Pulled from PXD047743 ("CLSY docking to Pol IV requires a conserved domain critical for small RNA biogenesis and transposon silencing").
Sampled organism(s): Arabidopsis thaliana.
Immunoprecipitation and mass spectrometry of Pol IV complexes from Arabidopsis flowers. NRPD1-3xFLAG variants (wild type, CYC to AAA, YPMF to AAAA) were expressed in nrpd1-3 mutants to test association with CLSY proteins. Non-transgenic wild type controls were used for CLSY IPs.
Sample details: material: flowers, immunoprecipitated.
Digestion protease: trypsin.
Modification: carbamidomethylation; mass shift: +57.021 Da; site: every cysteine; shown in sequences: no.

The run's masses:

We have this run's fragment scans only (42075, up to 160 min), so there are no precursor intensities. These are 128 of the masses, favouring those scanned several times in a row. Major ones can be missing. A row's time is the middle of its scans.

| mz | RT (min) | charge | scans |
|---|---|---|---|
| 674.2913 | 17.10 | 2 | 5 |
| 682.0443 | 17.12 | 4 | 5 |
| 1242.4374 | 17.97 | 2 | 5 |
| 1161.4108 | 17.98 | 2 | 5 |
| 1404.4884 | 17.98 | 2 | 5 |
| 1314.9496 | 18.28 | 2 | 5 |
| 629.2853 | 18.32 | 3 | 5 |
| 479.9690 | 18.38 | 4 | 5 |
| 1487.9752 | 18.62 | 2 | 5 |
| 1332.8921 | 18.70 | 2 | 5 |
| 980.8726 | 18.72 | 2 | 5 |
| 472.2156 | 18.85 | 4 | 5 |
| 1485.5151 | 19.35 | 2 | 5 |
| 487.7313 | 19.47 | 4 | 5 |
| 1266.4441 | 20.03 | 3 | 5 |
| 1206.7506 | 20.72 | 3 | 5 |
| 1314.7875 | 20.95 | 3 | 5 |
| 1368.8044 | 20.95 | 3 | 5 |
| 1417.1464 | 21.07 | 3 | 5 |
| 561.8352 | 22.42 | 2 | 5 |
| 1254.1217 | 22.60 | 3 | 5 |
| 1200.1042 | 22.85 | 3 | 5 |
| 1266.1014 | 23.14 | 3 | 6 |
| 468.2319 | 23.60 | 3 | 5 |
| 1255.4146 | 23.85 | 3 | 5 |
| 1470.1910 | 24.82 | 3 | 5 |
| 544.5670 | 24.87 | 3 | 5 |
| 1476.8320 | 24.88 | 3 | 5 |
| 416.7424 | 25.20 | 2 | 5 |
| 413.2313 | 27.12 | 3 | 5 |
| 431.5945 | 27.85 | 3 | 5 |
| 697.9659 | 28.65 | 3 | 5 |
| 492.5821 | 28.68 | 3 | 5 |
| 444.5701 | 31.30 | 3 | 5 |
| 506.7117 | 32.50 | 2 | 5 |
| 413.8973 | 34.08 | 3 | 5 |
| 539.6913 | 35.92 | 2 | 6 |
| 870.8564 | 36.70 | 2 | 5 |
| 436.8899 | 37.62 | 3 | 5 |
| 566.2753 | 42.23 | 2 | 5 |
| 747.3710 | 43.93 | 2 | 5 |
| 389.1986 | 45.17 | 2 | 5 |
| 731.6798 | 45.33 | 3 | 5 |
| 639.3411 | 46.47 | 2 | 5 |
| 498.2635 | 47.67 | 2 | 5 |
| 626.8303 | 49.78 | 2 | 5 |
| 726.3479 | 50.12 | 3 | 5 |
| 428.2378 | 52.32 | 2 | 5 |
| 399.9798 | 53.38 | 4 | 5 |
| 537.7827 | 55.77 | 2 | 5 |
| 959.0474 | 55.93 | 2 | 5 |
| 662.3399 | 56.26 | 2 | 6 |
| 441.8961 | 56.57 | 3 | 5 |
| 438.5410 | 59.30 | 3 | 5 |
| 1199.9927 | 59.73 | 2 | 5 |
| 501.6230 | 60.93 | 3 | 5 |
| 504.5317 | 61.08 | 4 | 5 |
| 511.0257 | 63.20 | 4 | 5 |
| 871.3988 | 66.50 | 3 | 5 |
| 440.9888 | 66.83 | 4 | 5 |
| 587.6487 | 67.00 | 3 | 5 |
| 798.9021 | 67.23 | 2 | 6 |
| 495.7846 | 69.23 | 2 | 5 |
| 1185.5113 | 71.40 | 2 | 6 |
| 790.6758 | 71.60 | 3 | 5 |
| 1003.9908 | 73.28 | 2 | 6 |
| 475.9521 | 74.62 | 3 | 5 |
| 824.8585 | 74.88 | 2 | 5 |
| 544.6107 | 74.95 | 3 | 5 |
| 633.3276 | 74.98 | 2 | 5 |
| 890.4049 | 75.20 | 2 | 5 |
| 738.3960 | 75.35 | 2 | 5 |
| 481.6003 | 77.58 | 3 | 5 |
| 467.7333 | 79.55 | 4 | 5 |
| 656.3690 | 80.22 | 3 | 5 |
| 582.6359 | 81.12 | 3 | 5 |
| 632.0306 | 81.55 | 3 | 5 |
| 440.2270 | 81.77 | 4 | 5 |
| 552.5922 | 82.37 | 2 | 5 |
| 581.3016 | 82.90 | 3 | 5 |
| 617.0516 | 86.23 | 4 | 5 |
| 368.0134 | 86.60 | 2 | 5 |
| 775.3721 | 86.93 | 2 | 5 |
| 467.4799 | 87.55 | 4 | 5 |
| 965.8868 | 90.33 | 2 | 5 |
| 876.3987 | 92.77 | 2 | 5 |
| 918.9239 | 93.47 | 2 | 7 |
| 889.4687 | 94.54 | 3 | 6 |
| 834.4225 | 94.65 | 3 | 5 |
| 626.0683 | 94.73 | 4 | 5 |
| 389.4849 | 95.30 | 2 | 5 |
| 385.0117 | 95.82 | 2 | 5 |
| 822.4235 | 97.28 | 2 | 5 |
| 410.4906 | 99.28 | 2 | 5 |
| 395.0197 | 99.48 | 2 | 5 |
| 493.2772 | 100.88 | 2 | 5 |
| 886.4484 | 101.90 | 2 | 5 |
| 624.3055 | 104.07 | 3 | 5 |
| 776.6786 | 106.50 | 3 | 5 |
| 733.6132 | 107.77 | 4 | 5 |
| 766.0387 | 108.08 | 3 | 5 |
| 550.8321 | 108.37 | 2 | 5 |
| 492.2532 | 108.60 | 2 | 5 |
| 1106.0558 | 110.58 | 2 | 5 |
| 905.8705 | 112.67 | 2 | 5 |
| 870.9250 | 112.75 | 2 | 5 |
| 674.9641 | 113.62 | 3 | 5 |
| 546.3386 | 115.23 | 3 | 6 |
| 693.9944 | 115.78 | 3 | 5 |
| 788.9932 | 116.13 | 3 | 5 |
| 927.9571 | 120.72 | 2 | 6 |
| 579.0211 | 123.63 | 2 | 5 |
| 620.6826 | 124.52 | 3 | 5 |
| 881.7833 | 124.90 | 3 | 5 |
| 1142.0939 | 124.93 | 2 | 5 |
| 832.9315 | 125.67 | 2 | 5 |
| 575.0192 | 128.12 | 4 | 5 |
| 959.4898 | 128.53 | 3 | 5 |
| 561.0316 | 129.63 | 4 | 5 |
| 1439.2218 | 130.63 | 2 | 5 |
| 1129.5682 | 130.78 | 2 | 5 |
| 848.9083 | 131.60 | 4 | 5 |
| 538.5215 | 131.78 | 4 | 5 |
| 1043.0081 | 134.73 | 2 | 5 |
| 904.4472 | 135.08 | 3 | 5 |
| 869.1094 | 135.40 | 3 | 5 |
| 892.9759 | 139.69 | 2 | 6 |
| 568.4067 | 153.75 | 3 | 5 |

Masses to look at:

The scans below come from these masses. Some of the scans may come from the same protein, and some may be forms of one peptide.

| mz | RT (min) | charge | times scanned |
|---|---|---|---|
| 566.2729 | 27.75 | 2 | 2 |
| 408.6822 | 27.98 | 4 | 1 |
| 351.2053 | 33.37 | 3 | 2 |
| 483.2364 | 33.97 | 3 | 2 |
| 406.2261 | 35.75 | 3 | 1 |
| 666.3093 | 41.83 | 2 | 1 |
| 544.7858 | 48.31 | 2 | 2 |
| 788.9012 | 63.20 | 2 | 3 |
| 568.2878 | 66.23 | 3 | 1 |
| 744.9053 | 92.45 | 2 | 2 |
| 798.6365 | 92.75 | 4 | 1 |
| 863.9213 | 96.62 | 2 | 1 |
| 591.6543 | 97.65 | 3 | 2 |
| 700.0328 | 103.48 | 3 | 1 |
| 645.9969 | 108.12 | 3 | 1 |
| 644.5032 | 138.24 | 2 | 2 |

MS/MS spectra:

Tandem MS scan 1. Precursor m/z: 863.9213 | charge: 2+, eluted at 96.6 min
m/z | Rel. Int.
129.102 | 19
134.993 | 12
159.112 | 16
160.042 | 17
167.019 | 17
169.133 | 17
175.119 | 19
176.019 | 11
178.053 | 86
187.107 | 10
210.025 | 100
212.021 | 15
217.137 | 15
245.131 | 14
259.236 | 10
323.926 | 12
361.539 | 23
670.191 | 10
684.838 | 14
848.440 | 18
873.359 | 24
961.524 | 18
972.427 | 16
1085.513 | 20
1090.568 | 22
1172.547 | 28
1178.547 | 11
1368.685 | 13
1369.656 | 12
Proposed peptide: LMNPVSLVENHSACR (0.99)
From: Translocase of chloroplast 132, chloroplastic (TOC132, Q9SLF3) (or a close relative)
Annotation: 1172.547 -> y10, 873.359 -> y7, 1085.513 -> y9, 175.119 -> y1, 972.427 -> y8, 217.137 -> a2, 684.838 -> y12++, 245.131 -> b2

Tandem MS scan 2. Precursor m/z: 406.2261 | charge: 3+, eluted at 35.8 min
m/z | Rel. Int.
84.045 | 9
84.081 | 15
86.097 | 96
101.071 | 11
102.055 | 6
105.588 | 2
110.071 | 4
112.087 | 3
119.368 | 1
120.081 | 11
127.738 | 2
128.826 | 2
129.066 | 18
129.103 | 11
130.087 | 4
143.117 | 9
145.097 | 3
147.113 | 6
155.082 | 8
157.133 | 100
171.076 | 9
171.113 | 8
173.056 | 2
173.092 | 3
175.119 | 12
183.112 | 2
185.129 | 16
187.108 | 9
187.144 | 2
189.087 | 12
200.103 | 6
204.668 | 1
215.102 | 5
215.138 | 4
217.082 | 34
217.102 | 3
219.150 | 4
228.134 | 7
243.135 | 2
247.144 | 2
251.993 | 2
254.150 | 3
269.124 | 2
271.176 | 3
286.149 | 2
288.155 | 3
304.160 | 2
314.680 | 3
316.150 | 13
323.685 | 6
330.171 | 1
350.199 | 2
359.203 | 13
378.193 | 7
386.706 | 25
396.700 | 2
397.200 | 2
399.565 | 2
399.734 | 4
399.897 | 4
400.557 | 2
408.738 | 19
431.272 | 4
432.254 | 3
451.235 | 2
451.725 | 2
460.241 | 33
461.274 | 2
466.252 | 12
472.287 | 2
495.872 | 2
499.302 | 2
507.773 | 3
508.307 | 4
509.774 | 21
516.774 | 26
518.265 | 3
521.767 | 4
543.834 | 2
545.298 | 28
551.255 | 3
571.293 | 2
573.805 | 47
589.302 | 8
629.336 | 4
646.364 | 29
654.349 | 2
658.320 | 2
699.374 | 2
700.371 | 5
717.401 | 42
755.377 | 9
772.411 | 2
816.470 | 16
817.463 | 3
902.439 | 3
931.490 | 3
Proposed peptide: AITDVATNQRK (0.99)
From: Translocase of chloroplast 33, chloroplastic (TOC33, O23680)
Annotation: 157.133 -> a2, 86.097 -> Imm-L/I, 717.401 -> y6, 217.082 -> internal-TD, 646.364 -> y5, 516.774 -> y9++, 408.738 -> y7++, 185.129 -> b2, 816.470 -> y7, 84.081 -> Imm-K-NH3, 359.203 -> y6++, 316.150 -> internal-TDV, 189.087 -> internal-TD-CO, 466.252 -> y8++, 129.103 -> y1-H2O, 101.071 -> Imm-Q, 143.117 -> internal-VA-CO, 84.045 -> Imm-Q-NH3, 187.108 -> internal-DV-CO, 155.082 -> internal-AT-H2O, 171.113 -> internal-VA, 147.113 -> y1, 323.685 -> y5++, 215.102 -> internal-DV, 700.371 -> y6-NH3, 431.272 -> y3, 399.734 -> y7-H2O++, 629.336 -> y5-NH3, 130.087 -> y1-NH3, 215.138 -> internal-IT, 314.680 -> y5-H2O++, 112.087 -> Imm-R-NH3, 173.092 -> internal-AT, 145.097 -> internal-AT-CO, 931.490 -> y8, 507.773 -> y9-H2O++, 350.199 -> y6-H2O++, 187.144 -> internal-IT-CO, 654.349 -> b7-H2O

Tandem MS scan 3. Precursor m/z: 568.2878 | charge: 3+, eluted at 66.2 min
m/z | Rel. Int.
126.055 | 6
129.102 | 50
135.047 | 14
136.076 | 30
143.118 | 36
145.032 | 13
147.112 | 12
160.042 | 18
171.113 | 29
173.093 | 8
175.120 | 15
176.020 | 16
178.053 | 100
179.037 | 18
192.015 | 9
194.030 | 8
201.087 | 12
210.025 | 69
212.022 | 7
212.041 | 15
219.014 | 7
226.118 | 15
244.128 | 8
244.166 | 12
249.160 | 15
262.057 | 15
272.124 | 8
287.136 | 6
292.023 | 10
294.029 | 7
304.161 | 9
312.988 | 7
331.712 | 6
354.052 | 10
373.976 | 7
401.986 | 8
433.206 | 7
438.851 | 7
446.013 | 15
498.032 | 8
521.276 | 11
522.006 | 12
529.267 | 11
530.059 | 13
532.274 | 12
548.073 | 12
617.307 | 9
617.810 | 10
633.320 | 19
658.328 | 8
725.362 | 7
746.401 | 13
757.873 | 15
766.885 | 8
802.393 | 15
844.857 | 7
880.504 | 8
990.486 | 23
Proposed peptide: VAEAVDKDELTVEER (0.99)
From: 14-3-3-like protein GF14 phi (GRF4, P46077)
Annotation: 143.118 -> a2, 171.113 -> b2, 990.486 -> y8, 633.320 -> y5, 175.120 -> y1, 757.873 -> y13-H2O++, 802.393 -> y14++, 746.401 -> y6, 532.274 -> y4, 617.810 -> y10++ isotope, 617.307 -> y10++, 304.161 -> y2, 658.328 -> y11-NH3++, 766.885 -> y13++, 272.124 -> internal-AEA, 433.206 -> y3, 287.136 -> y2-NH3

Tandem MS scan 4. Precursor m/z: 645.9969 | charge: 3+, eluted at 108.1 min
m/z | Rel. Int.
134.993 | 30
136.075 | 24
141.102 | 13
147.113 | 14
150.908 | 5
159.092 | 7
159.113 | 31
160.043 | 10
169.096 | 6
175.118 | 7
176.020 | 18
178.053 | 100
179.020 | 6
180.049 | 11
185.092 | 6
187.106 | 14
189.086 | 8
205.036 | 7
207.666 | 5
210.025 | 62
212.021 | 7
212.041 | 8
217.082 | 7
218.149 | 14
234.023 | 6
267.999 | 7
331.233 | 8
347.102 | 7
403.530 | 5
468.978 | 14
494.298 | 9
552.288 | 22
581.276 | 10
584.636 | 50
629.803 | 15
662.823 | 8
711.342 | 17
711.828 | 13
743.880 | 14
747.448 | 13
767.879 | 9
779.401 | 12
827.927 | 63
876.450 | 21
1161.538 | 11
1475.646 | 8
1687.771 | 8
Proposed peptide: (ac)-AAPPASSSAREEFVYLAK (0.99)
From: 14-3-3-like protein GF14 phi (GRF4, P46077)
Annotation: 827.927 -> y15++, 584.636 -> y16+++, 136.075 -> Imm-Y, 552.288 -> y15+++, 876.450 -> y16++, 218.149 -> y2, 743.880 -> y13++, 147.113 -> y1, 779.401 -> y14++, 494.298 -> y4, 331.233 -> y3, 185.092 -> b2

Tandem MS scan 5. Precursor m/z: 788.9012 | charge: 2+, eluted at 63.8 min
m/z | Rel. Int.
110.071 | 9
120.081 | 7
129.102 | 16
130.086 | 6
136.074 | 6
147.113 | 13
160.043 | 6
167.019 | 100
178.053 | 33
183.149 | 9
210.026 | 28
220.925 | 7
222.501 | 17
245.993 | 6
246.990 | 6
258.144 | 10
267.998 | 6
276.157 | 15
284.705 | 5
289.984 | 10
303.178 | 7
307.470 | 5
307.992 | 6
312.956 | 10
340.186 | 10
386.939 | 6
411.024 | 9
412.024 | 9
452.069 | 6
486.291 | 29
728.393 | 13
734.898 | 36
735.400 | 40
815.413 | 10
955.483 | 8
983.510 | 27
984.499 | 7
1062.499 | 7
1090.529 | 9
Proposed peptide: unknown

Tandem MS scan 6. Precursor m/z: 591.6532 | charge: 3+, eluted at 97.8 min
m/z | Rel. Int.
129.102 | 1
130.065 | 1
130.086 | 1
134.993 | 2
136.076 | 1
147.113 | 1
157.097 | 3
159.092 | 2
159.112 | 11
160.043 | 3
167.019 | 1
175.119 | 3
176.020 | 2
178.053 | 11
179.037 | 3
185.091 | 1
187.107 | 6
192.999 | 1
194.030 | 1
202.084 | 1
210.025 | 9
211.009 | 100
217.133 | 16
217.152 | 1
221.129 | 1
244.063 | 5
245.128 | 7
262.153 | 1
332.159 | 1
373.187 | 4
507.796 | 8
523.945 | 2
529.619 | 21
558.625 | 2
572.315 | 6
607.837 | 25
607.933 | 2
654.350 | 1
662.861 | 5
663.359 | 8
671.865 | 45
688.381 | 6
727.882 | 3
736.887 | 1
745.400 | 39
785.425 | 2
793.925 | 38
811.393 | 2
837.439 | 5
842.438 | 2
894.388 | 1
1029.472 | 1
Proposed peptide: VSPFQAEGLRPVMVSR (0.99)
From: Translocase of chloroplast 33, chloroplastic (TOC33, O23680)
Annotation: 671.865 -> y12++, 745.400 -> y13++, 793.925 -> y14++, 607.837 -> y11++, 529.619 -> y14+++, 159.112 -> a2, 507.796 -> y9++, 663.359 -> y12-NH3++, 245.128 -> y2-NH3, 187.107 -> b2, 572.315 -> y10++, 688.381 -> y6, 662.861 -> y12-H2O++, 837.439 -> y15++, 373.187 -> internal-PFQ, 175.119 -> y1, 157.097 -> internal-SP-CO, 332.159 -> internal-SPF, 262.153 -> y2, 185.091 -> internal-SP, 736.887 -> y13-NH3++

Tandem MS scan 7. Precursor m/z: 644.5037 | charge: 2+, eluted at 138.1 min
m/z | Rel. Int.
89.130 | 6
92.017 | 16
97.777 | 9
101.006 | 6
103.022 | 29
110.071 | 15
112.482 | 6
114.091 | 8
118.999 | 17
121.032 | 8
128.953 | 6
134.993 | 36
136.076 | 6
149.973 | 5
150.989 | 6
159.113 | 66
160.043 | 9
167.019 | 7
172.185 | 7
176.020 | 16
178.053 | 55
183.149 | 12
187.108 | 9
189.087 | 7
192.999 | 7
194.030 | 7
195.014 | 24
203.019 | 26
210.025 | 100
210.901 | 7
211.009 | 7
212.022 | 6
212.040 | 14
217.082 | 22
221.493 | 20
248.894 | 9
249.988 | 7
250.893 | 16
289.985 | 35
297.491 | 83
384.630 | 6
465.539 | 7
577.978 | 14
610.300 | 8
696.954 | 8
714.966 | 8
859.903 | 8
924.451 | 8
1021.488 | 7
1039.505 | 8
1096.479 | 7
Proposed peptide: no reliable match

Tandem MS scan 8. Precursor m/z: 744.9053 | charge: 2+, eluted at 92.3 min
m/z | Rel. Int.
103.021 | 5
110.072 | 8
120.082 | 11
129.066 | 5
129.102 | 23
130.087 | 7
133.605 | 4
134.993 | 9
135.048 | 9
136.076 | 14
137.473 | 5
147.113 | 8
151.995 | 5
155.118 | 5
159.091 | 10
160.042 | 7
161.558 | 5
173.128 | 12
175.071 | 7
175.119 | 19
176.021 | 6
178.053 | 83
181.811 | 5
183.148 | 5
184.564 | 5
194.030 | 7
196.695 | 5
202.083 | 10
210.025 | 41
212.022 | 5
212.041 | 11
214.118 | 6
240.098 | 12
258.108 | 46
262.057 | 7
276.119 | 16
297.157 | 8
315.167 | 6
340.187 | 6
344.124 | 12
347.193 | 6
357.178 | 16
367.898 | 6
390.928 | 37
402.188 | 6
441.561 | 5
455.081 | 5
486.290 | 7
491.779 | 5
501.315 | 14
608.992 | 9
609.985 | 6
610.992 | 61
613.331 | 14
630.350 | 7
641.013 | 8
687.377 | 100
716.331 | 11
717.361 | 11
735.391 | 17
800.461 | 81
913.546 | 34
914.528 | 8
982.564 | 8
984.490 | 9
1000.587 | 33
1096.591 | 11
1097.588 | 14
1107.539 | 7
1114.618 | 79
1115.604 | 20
Proposed peptide: SSTVNSLIGEQVVR (0.99)
From: Translocase of chloroplast 33, chloroplastic (TOC33, O23680)
Annotation: 687.377 -> y6, 800.461 -> y7, 1114.618 -> y10, 258.108 -> b3-H2O, 913.546 -> y8, 1000.587 -> y9, 175.119 -> y1, 357.178 -> b4-H2O, 276.119 -> b3, 1097.588 -> y10-NH3, 501.315 -> y4, 613.331 -> y5-NH3, 202.083 -> internal-NS, 982.564 -> y9-H2O, 297.157 -> internal-TVN-H2O, 630.350 -> y5, 175.071 -> b2, 214.118 -> internal-VN, 315.167 -> internal-TVN

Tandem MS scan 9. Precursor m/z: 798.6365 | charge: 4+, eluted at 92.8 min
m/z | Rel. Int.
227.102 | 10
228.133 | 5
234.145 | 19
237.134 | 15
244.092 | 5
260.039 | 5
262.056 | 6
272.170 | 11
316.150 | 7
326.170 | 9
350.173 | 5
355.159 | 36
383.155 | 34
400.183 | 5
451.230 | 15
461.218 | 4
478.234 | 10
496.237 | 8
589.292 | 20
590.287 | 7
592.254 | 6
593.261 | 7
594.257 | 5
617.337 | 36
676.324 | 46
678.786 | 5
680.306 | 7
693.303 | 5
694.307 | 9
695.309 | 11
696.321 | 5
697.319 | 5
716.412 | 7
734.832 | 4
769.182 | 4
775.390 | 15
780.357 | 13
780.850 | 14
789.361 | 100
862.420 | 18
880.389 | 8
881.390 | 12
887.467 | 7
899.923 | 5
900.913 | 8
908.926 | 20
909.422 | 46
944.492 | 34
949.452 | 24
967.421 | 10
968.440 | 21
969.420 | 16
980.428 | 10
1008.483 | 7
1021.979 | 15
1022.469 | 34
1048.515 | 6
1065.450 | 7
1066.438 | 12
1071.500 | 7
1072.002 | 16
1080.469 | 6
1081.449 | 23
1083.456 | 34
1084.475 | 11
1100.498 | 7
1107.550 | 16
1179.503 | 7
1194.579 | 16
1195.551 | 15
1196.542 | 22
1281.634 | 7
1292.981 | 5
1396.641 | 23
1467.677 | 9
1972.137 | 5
Proposed peptide: VHVDPEITENSHVETEPEVVSSVSPTESR selected as M+2 (0.85) or VHVDPEITEN(deam)SHVETEPEVVSSVSPTESR selected as M+1 (0.05)
The extra dalton could be deamidation or an isotope peak.
From: Translocase of chloroplast 132, chloroplastic (TOC132, Q9SLF3)
Annotation for the leading candidate: 676.324 -> y6, 909.422 -> b16++ isotope, 949.452 -> y9, 908.926 -> b16++, 589.292 -> y5, 862.420 -> y8, 1072.002 -> b19++ isotope, 1021.979 -> b18++, 775.390 -> y7, 237.134 -> b2, 451.230 -> b4, 1071.500 -> b19++, 1048.515 -> y10, 899.923 -> b16-H2O++

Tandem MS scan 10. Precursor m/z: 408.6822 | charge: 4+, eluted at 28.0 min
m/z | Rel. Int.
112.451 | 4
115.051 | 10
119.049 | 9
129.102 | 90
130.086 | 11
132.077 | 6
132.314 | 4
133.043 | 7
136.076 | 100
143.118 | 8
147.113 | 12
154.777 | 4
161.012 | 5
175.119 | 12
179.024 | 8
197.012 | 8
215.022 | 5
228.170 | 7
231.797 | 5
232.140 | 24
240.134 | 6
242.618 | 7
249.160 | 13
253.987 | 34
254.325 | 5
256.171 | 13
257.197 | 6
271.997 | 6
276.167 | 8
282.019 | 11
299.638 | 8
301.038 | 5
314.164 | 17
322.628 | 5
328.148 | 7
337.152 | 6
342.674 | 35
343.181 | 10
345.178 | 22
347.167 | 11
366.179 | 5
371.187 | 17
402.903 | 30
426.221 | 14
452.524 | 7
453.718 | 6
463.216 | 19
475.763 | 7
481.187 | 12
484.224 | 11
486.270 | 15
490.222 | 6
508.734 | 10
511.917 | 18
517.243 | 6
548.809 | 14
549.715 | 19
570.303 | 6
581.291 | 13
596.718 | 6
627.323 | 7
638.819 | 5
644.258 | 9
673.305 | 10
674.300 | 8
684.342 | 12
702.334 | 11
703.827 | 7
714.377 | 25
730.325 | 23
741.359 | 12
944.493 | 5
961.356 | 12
Proposed peptide: YIKEHGEMCHDGR (0.99)
From: Beta-glucosidase 20 (BGLU20, Q84WV2)
Annotation: 136.076 -> Imm-Y, 232.140 -> y2, 549.715 -> y9++, 249.160 -> a2, 481.187 -> y8++, 175.119 -> y1, 961.356 -> y8, 484.224 -> y4, 347.167 -> y3, 644.258 -> y5, 242.618 -> y4++, 452.524 -> y11+++, 133.043 -> Imm-C(cam), 490.222 -> y12+++, 322.628 -> y5++

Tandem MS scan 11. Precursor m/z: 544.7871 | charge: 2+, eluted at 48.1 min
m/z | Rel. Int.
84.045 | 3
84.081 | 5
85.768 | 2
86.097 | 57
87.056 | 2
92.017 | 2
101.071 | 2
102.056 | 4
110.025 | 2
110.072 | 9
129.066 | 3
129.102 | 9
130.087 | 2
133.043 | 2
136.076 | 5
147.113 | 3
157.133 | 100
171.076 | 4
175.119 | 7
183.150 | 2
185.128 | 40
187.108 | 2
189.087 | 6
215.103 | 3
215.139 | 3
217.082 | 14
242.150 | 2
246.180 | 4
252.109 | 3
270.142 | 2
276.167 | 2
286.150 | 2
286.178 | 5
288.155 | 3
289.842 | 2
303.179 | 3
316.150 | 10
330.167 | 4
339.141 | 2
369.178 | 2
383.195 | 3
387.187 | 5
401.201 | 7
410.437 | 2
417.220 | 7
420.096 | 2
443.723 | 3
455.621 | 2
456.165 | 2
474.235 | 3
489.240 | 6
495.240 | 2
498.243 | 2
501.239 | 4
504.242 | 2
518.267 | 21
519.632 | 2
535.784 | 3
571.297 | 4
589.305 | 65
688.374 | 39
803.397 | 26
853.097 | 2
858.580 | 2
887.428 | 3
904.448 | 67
Relative to scan 2, the neutral mass is about 128.10 Da lighter. Shared peaks include that scan's b2. Shifted by that mass: scan 2's y3 to 303.179 (y2 here), y5 to 518.267 (y4 here), y6 to 589.305 (y5 here), y7 to 688.374 (y6 here), y8 to 803.397 (y7 here).
Proposed peptide: AITDVATNQR (0.99)
From: Translocase of chloroplast 33, chloroplastic (TOC33, O23680)
Annotation: 157.133 -> a2, 904.448 -> y8, 589.305 -> y5, 86.097 -> Imm-L/I, 185.128 -> b2, 688.374 -> y6, 803.397 -> y7, 518.267 -> y4, 217.082 -> internal-TD, 316.150 -> internal-TDV, 417.220 -> y3, 175.119 -> y1, 401.201 -> b4, 189.087 -> internal-TD-CO, 387.187 -> internal-TDVA, 286.178 -> b3, 571.297 -> y5-H2O, 501.239 -> y4-NH3, 330.167 -> internal-ITD, 383.195 -> b4-H2O, 887.428 -> y8-NH3, 84.045 -> Imm-Q-NH3, 535.784 -> precursor-H2O++, 443.723 -> y8-H2O++, 215.103 -> internal-DV, 215.139 -> internal-IT, 303.179 -> y2, 87.056 -> Imm-N, 286.150 -> y2-NH3, 101.071 -> Imm-Q, 187.108 -> internal-DV-CO

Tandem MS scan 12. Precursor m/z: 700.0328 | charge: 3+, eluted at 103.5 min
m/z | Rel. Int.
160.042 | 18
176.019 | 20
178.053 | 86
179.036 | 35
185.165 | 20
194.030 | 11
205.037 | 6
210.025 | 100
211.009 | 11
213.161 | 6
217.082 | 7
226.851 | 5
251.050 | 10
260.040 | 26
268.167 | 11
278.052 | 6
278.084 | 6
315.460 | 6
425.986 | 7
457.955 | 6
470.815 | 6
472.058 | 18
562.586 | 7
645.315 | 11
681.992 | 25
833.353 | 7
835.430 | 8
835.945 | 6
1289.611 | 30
Proposed peptide: VIDTPGLLPSWSDQAKNEK (0.60) or none of these (0.40)
From: Translocase of chloroplast 132, chloroplastic (TOC132, Q9SLF3), if the peptide is right
Annotation: 1289.611 -> y11, 185.165 -> a2, 645.315 -> y11++, 835.430 -> y15++, 213.161 -> b2

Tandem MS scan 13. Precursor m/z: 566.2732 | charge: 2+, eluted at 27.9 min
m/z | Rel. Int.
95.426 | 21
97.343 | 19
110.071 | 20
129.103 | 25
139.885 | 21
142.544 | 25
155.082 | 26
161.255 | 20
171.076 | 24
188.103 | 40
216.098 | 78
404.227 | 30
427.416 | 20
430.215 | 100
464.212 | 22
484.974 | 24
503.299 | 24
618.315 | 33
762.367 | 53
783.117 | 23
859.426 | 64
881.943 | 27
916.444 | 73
Proposed peptide: NTGPGSDVTQR (0.99)
From: Pectinesterase 1 (PME1, Q43867)
Annotation: 430.215 -> y8++, 216.098 -> b2, 916.444 -> y9, 859.426 -> y8, 762.367 -> y7, 188.103 -> a2, 618.315 -> y5, 404.227 -> y3, 155.082 -> internal-GP, 503.299 -> y4

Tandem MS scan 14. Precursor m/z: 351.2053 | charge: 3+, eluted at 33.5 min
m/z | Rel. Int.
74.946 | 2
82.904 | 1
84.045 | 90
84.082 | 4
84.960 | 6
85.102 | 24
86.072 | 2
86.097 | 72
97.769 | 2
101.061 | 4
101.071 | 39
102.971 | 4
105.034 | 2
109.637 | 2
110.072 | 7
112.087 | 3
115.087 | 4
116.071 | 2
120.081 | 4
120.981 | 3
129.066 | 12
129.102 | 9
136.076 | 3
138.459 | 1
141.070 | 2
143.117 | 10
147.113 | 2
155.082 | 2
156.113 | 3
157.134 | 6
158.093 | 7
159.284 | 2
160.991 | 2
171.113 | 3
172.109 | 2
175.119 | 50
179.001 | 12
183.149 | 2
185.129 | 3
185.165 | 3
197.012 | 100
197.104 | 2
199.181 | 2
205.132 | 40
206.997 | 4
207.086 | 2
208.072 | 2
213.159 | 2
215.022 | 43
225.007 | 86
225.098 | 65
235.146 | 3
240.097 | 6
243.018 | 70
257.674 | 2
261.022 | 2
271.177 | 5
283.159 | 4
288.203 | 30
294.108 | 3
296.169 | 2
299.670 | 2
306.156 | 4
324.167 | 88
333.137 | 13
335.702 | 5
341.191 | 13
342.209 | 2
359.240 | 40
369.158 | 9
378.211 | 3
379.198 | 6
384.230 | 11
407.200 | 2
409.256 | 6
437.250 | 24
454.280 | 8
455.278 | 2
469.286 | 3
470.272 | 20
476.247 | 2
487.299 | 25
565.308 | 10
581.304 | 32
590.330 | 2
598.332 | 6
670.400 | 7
Proposed peptide: SHVIQQAIR (0.99)
From: Translocase of chloroplast 132, chloroplastic (TOC132, Q9SLF3) (or a close relative)
Annotation: 84.045 -> Imm-Q-NH3, 324.167 -> b3, 86.097 -> Imm-L/I, 225.098 -> b2, 175.119 -> y1, 359.240 -> y3, 101.071 -> Imm-Q, 288.203 -> y2, 487.299 -> y4, 437.250 -> b4, 470.272 -> y4-NH3, 565.308 -> b5, 110.072 -> Imm-H, 158.093 -> y1-NH3, 409.256 -> a4, 598.332 -> y5-NH3, 271.177 -> y2-NH3, 306.156 -> b3-H2O, 283.159 -> b5++, 112.087 -> Imm-R-NH3, 469.286 -> y4-H2O, 197.104 -> a2, 299.670 -> y5-NH3++, 207.086 -> b2-H2O, 296.169 -> a3

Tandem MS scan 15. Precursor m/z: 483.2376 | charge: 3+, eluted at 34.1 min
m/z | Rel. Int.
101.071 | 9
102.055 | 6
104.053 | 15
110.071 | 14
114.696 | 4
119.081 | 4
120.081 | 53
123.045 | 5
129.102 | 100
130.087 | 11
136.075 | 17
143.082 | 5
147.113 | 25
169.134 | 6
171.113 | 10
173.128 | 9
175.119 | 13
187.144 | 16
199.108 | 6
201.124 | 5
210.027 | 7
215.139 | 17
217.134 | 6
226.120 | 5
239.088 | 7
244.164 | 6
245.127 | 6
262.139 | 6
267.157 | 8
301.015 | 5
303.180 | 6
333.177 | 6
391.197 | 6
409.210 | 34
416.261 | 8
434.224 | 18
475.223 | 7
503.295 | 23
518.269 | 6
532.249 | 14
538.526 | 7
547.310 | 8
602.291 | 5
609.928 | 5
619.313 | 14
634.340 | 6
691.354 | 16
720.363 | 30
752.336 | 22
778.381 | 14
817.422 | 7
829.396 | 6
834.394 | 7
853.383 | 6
Proposed peptide: KDPNQSSGMSIQR (0.99)
From: Pectinesterase 1 (PME1, Q43867)
Annotation: 503.295 -> y4, 691.354 -> y6, 104.053 -> Imm-M, 778.381 -> y7, 175.119 -> y1, 101.071 -> Imm-Q, 416.261 -> y3, 634.340 -> y5, 303.180 -> y2, 226.120 -> b2-H2O

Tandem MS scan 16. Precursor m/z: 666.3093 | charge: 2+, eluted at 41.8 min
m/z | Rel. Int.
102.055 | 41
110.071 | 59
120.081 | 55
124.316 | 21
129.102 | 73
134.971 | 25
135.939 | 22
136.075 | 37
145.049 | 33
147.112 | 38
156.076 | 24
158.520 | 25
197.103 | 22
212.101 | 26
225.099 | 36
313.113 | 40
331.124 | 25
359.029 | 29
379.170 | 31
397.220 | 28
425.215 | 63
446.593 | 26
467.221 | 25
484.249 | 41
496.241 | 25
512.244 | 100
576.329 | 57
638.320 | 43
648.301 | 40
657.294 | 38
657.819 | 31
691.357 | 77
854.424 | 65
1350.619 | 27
Proposed peptide: ESNFYDAEKTK (0.95)
From: Clathrin heavy chain 1 (CHC1, Q0WNJ6) (or a close relative)
Annotation: 691.357 -> y6, 129.102 -> y1-H2O, 854.424 -> y7, 576.329 -> y5, 120.081 -> Imm-F, 102.055 -> a1, 313.113 -> b3-H2O, 147.112 -> y1, 657.294 -> precursor-H2O++, 136.075 -> Imm-Y, 331.124 -> b3

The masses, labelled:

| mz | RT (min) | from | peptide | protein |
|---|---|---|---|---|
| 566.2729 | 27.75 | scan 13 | NTGPGSDVTQR | PME1 |
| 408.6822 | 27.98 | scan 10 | YIKEHGEMCHDGR | BGLU20 |
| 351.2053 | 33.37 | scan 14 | SHVIQQAIR | TOC132 (or a close relative) |
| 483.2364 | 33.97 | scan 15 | KDPNQSSGMSIQR | PME1 |
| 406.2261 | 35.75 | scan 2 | AITDVATNQRK | TOC33 |
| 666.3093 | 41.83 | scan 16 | ESNFYDAEKTK | CHC1 (or a close relative) |
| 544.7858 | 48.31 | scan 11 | AITDVATNQR | TOC33 |
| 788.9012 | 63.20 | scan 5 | unknown | - |
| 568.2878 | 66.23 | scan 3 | VAEAVDKDELTVEER | GRF4 |
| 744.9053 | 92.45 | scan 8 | SSTVNSLIGEQVVR | TOC33 |
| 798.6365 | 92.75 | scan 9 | VHVDPEITENSHVETEPEVVSSVSPTESR selected as M+2 | TOC132 |
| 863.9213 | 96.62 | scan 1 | LMNPVSLVENHSACR | TOC132 (or a close relative) |
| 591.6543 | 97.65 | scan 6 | VSPFQAEGLRPVMVSR | TOC33 |
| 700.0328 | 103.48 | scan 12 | VIDTPGLLPSWSDQAKNEK (uncertain) | TOC132, if the peptide is right |
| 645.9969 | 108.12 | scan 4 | (ac)-AAPPASSSAREEFVYLAK | GRF4 |
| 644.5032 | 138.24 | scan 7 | unknown | - |

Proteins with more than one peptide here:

- Scans 1, 9 and 14: 3 peptides of Translocase of chloroplast 132, chloroplastic (TOC132, Q9SLF3). These scans cover residues 413-441, 725-733 and 741-755 of its 1206 residues. 2 of the peptides could also come from a close relative. Scan 12 may belong here too.
- Scans 2, 6, 8 and 11: 4 peptides of Translocase of chloroplast 33, chloroplastic (TOC33, O23680). These scans cover residues 50-79 and 236-246 of its 297 residues.
- Scans 3 and 4: 2 peptides of 14-3-3-like protein GF14 phi (GRF4, P46077). These scans cover residues 2-19 and 37-51 of its 267 residues.
- Scans 13 and 15: 2 peptides of Pectinesterase 1 (PME1, Q43867). These scans cover residues 463-475 and 536-546 of its 586 residues.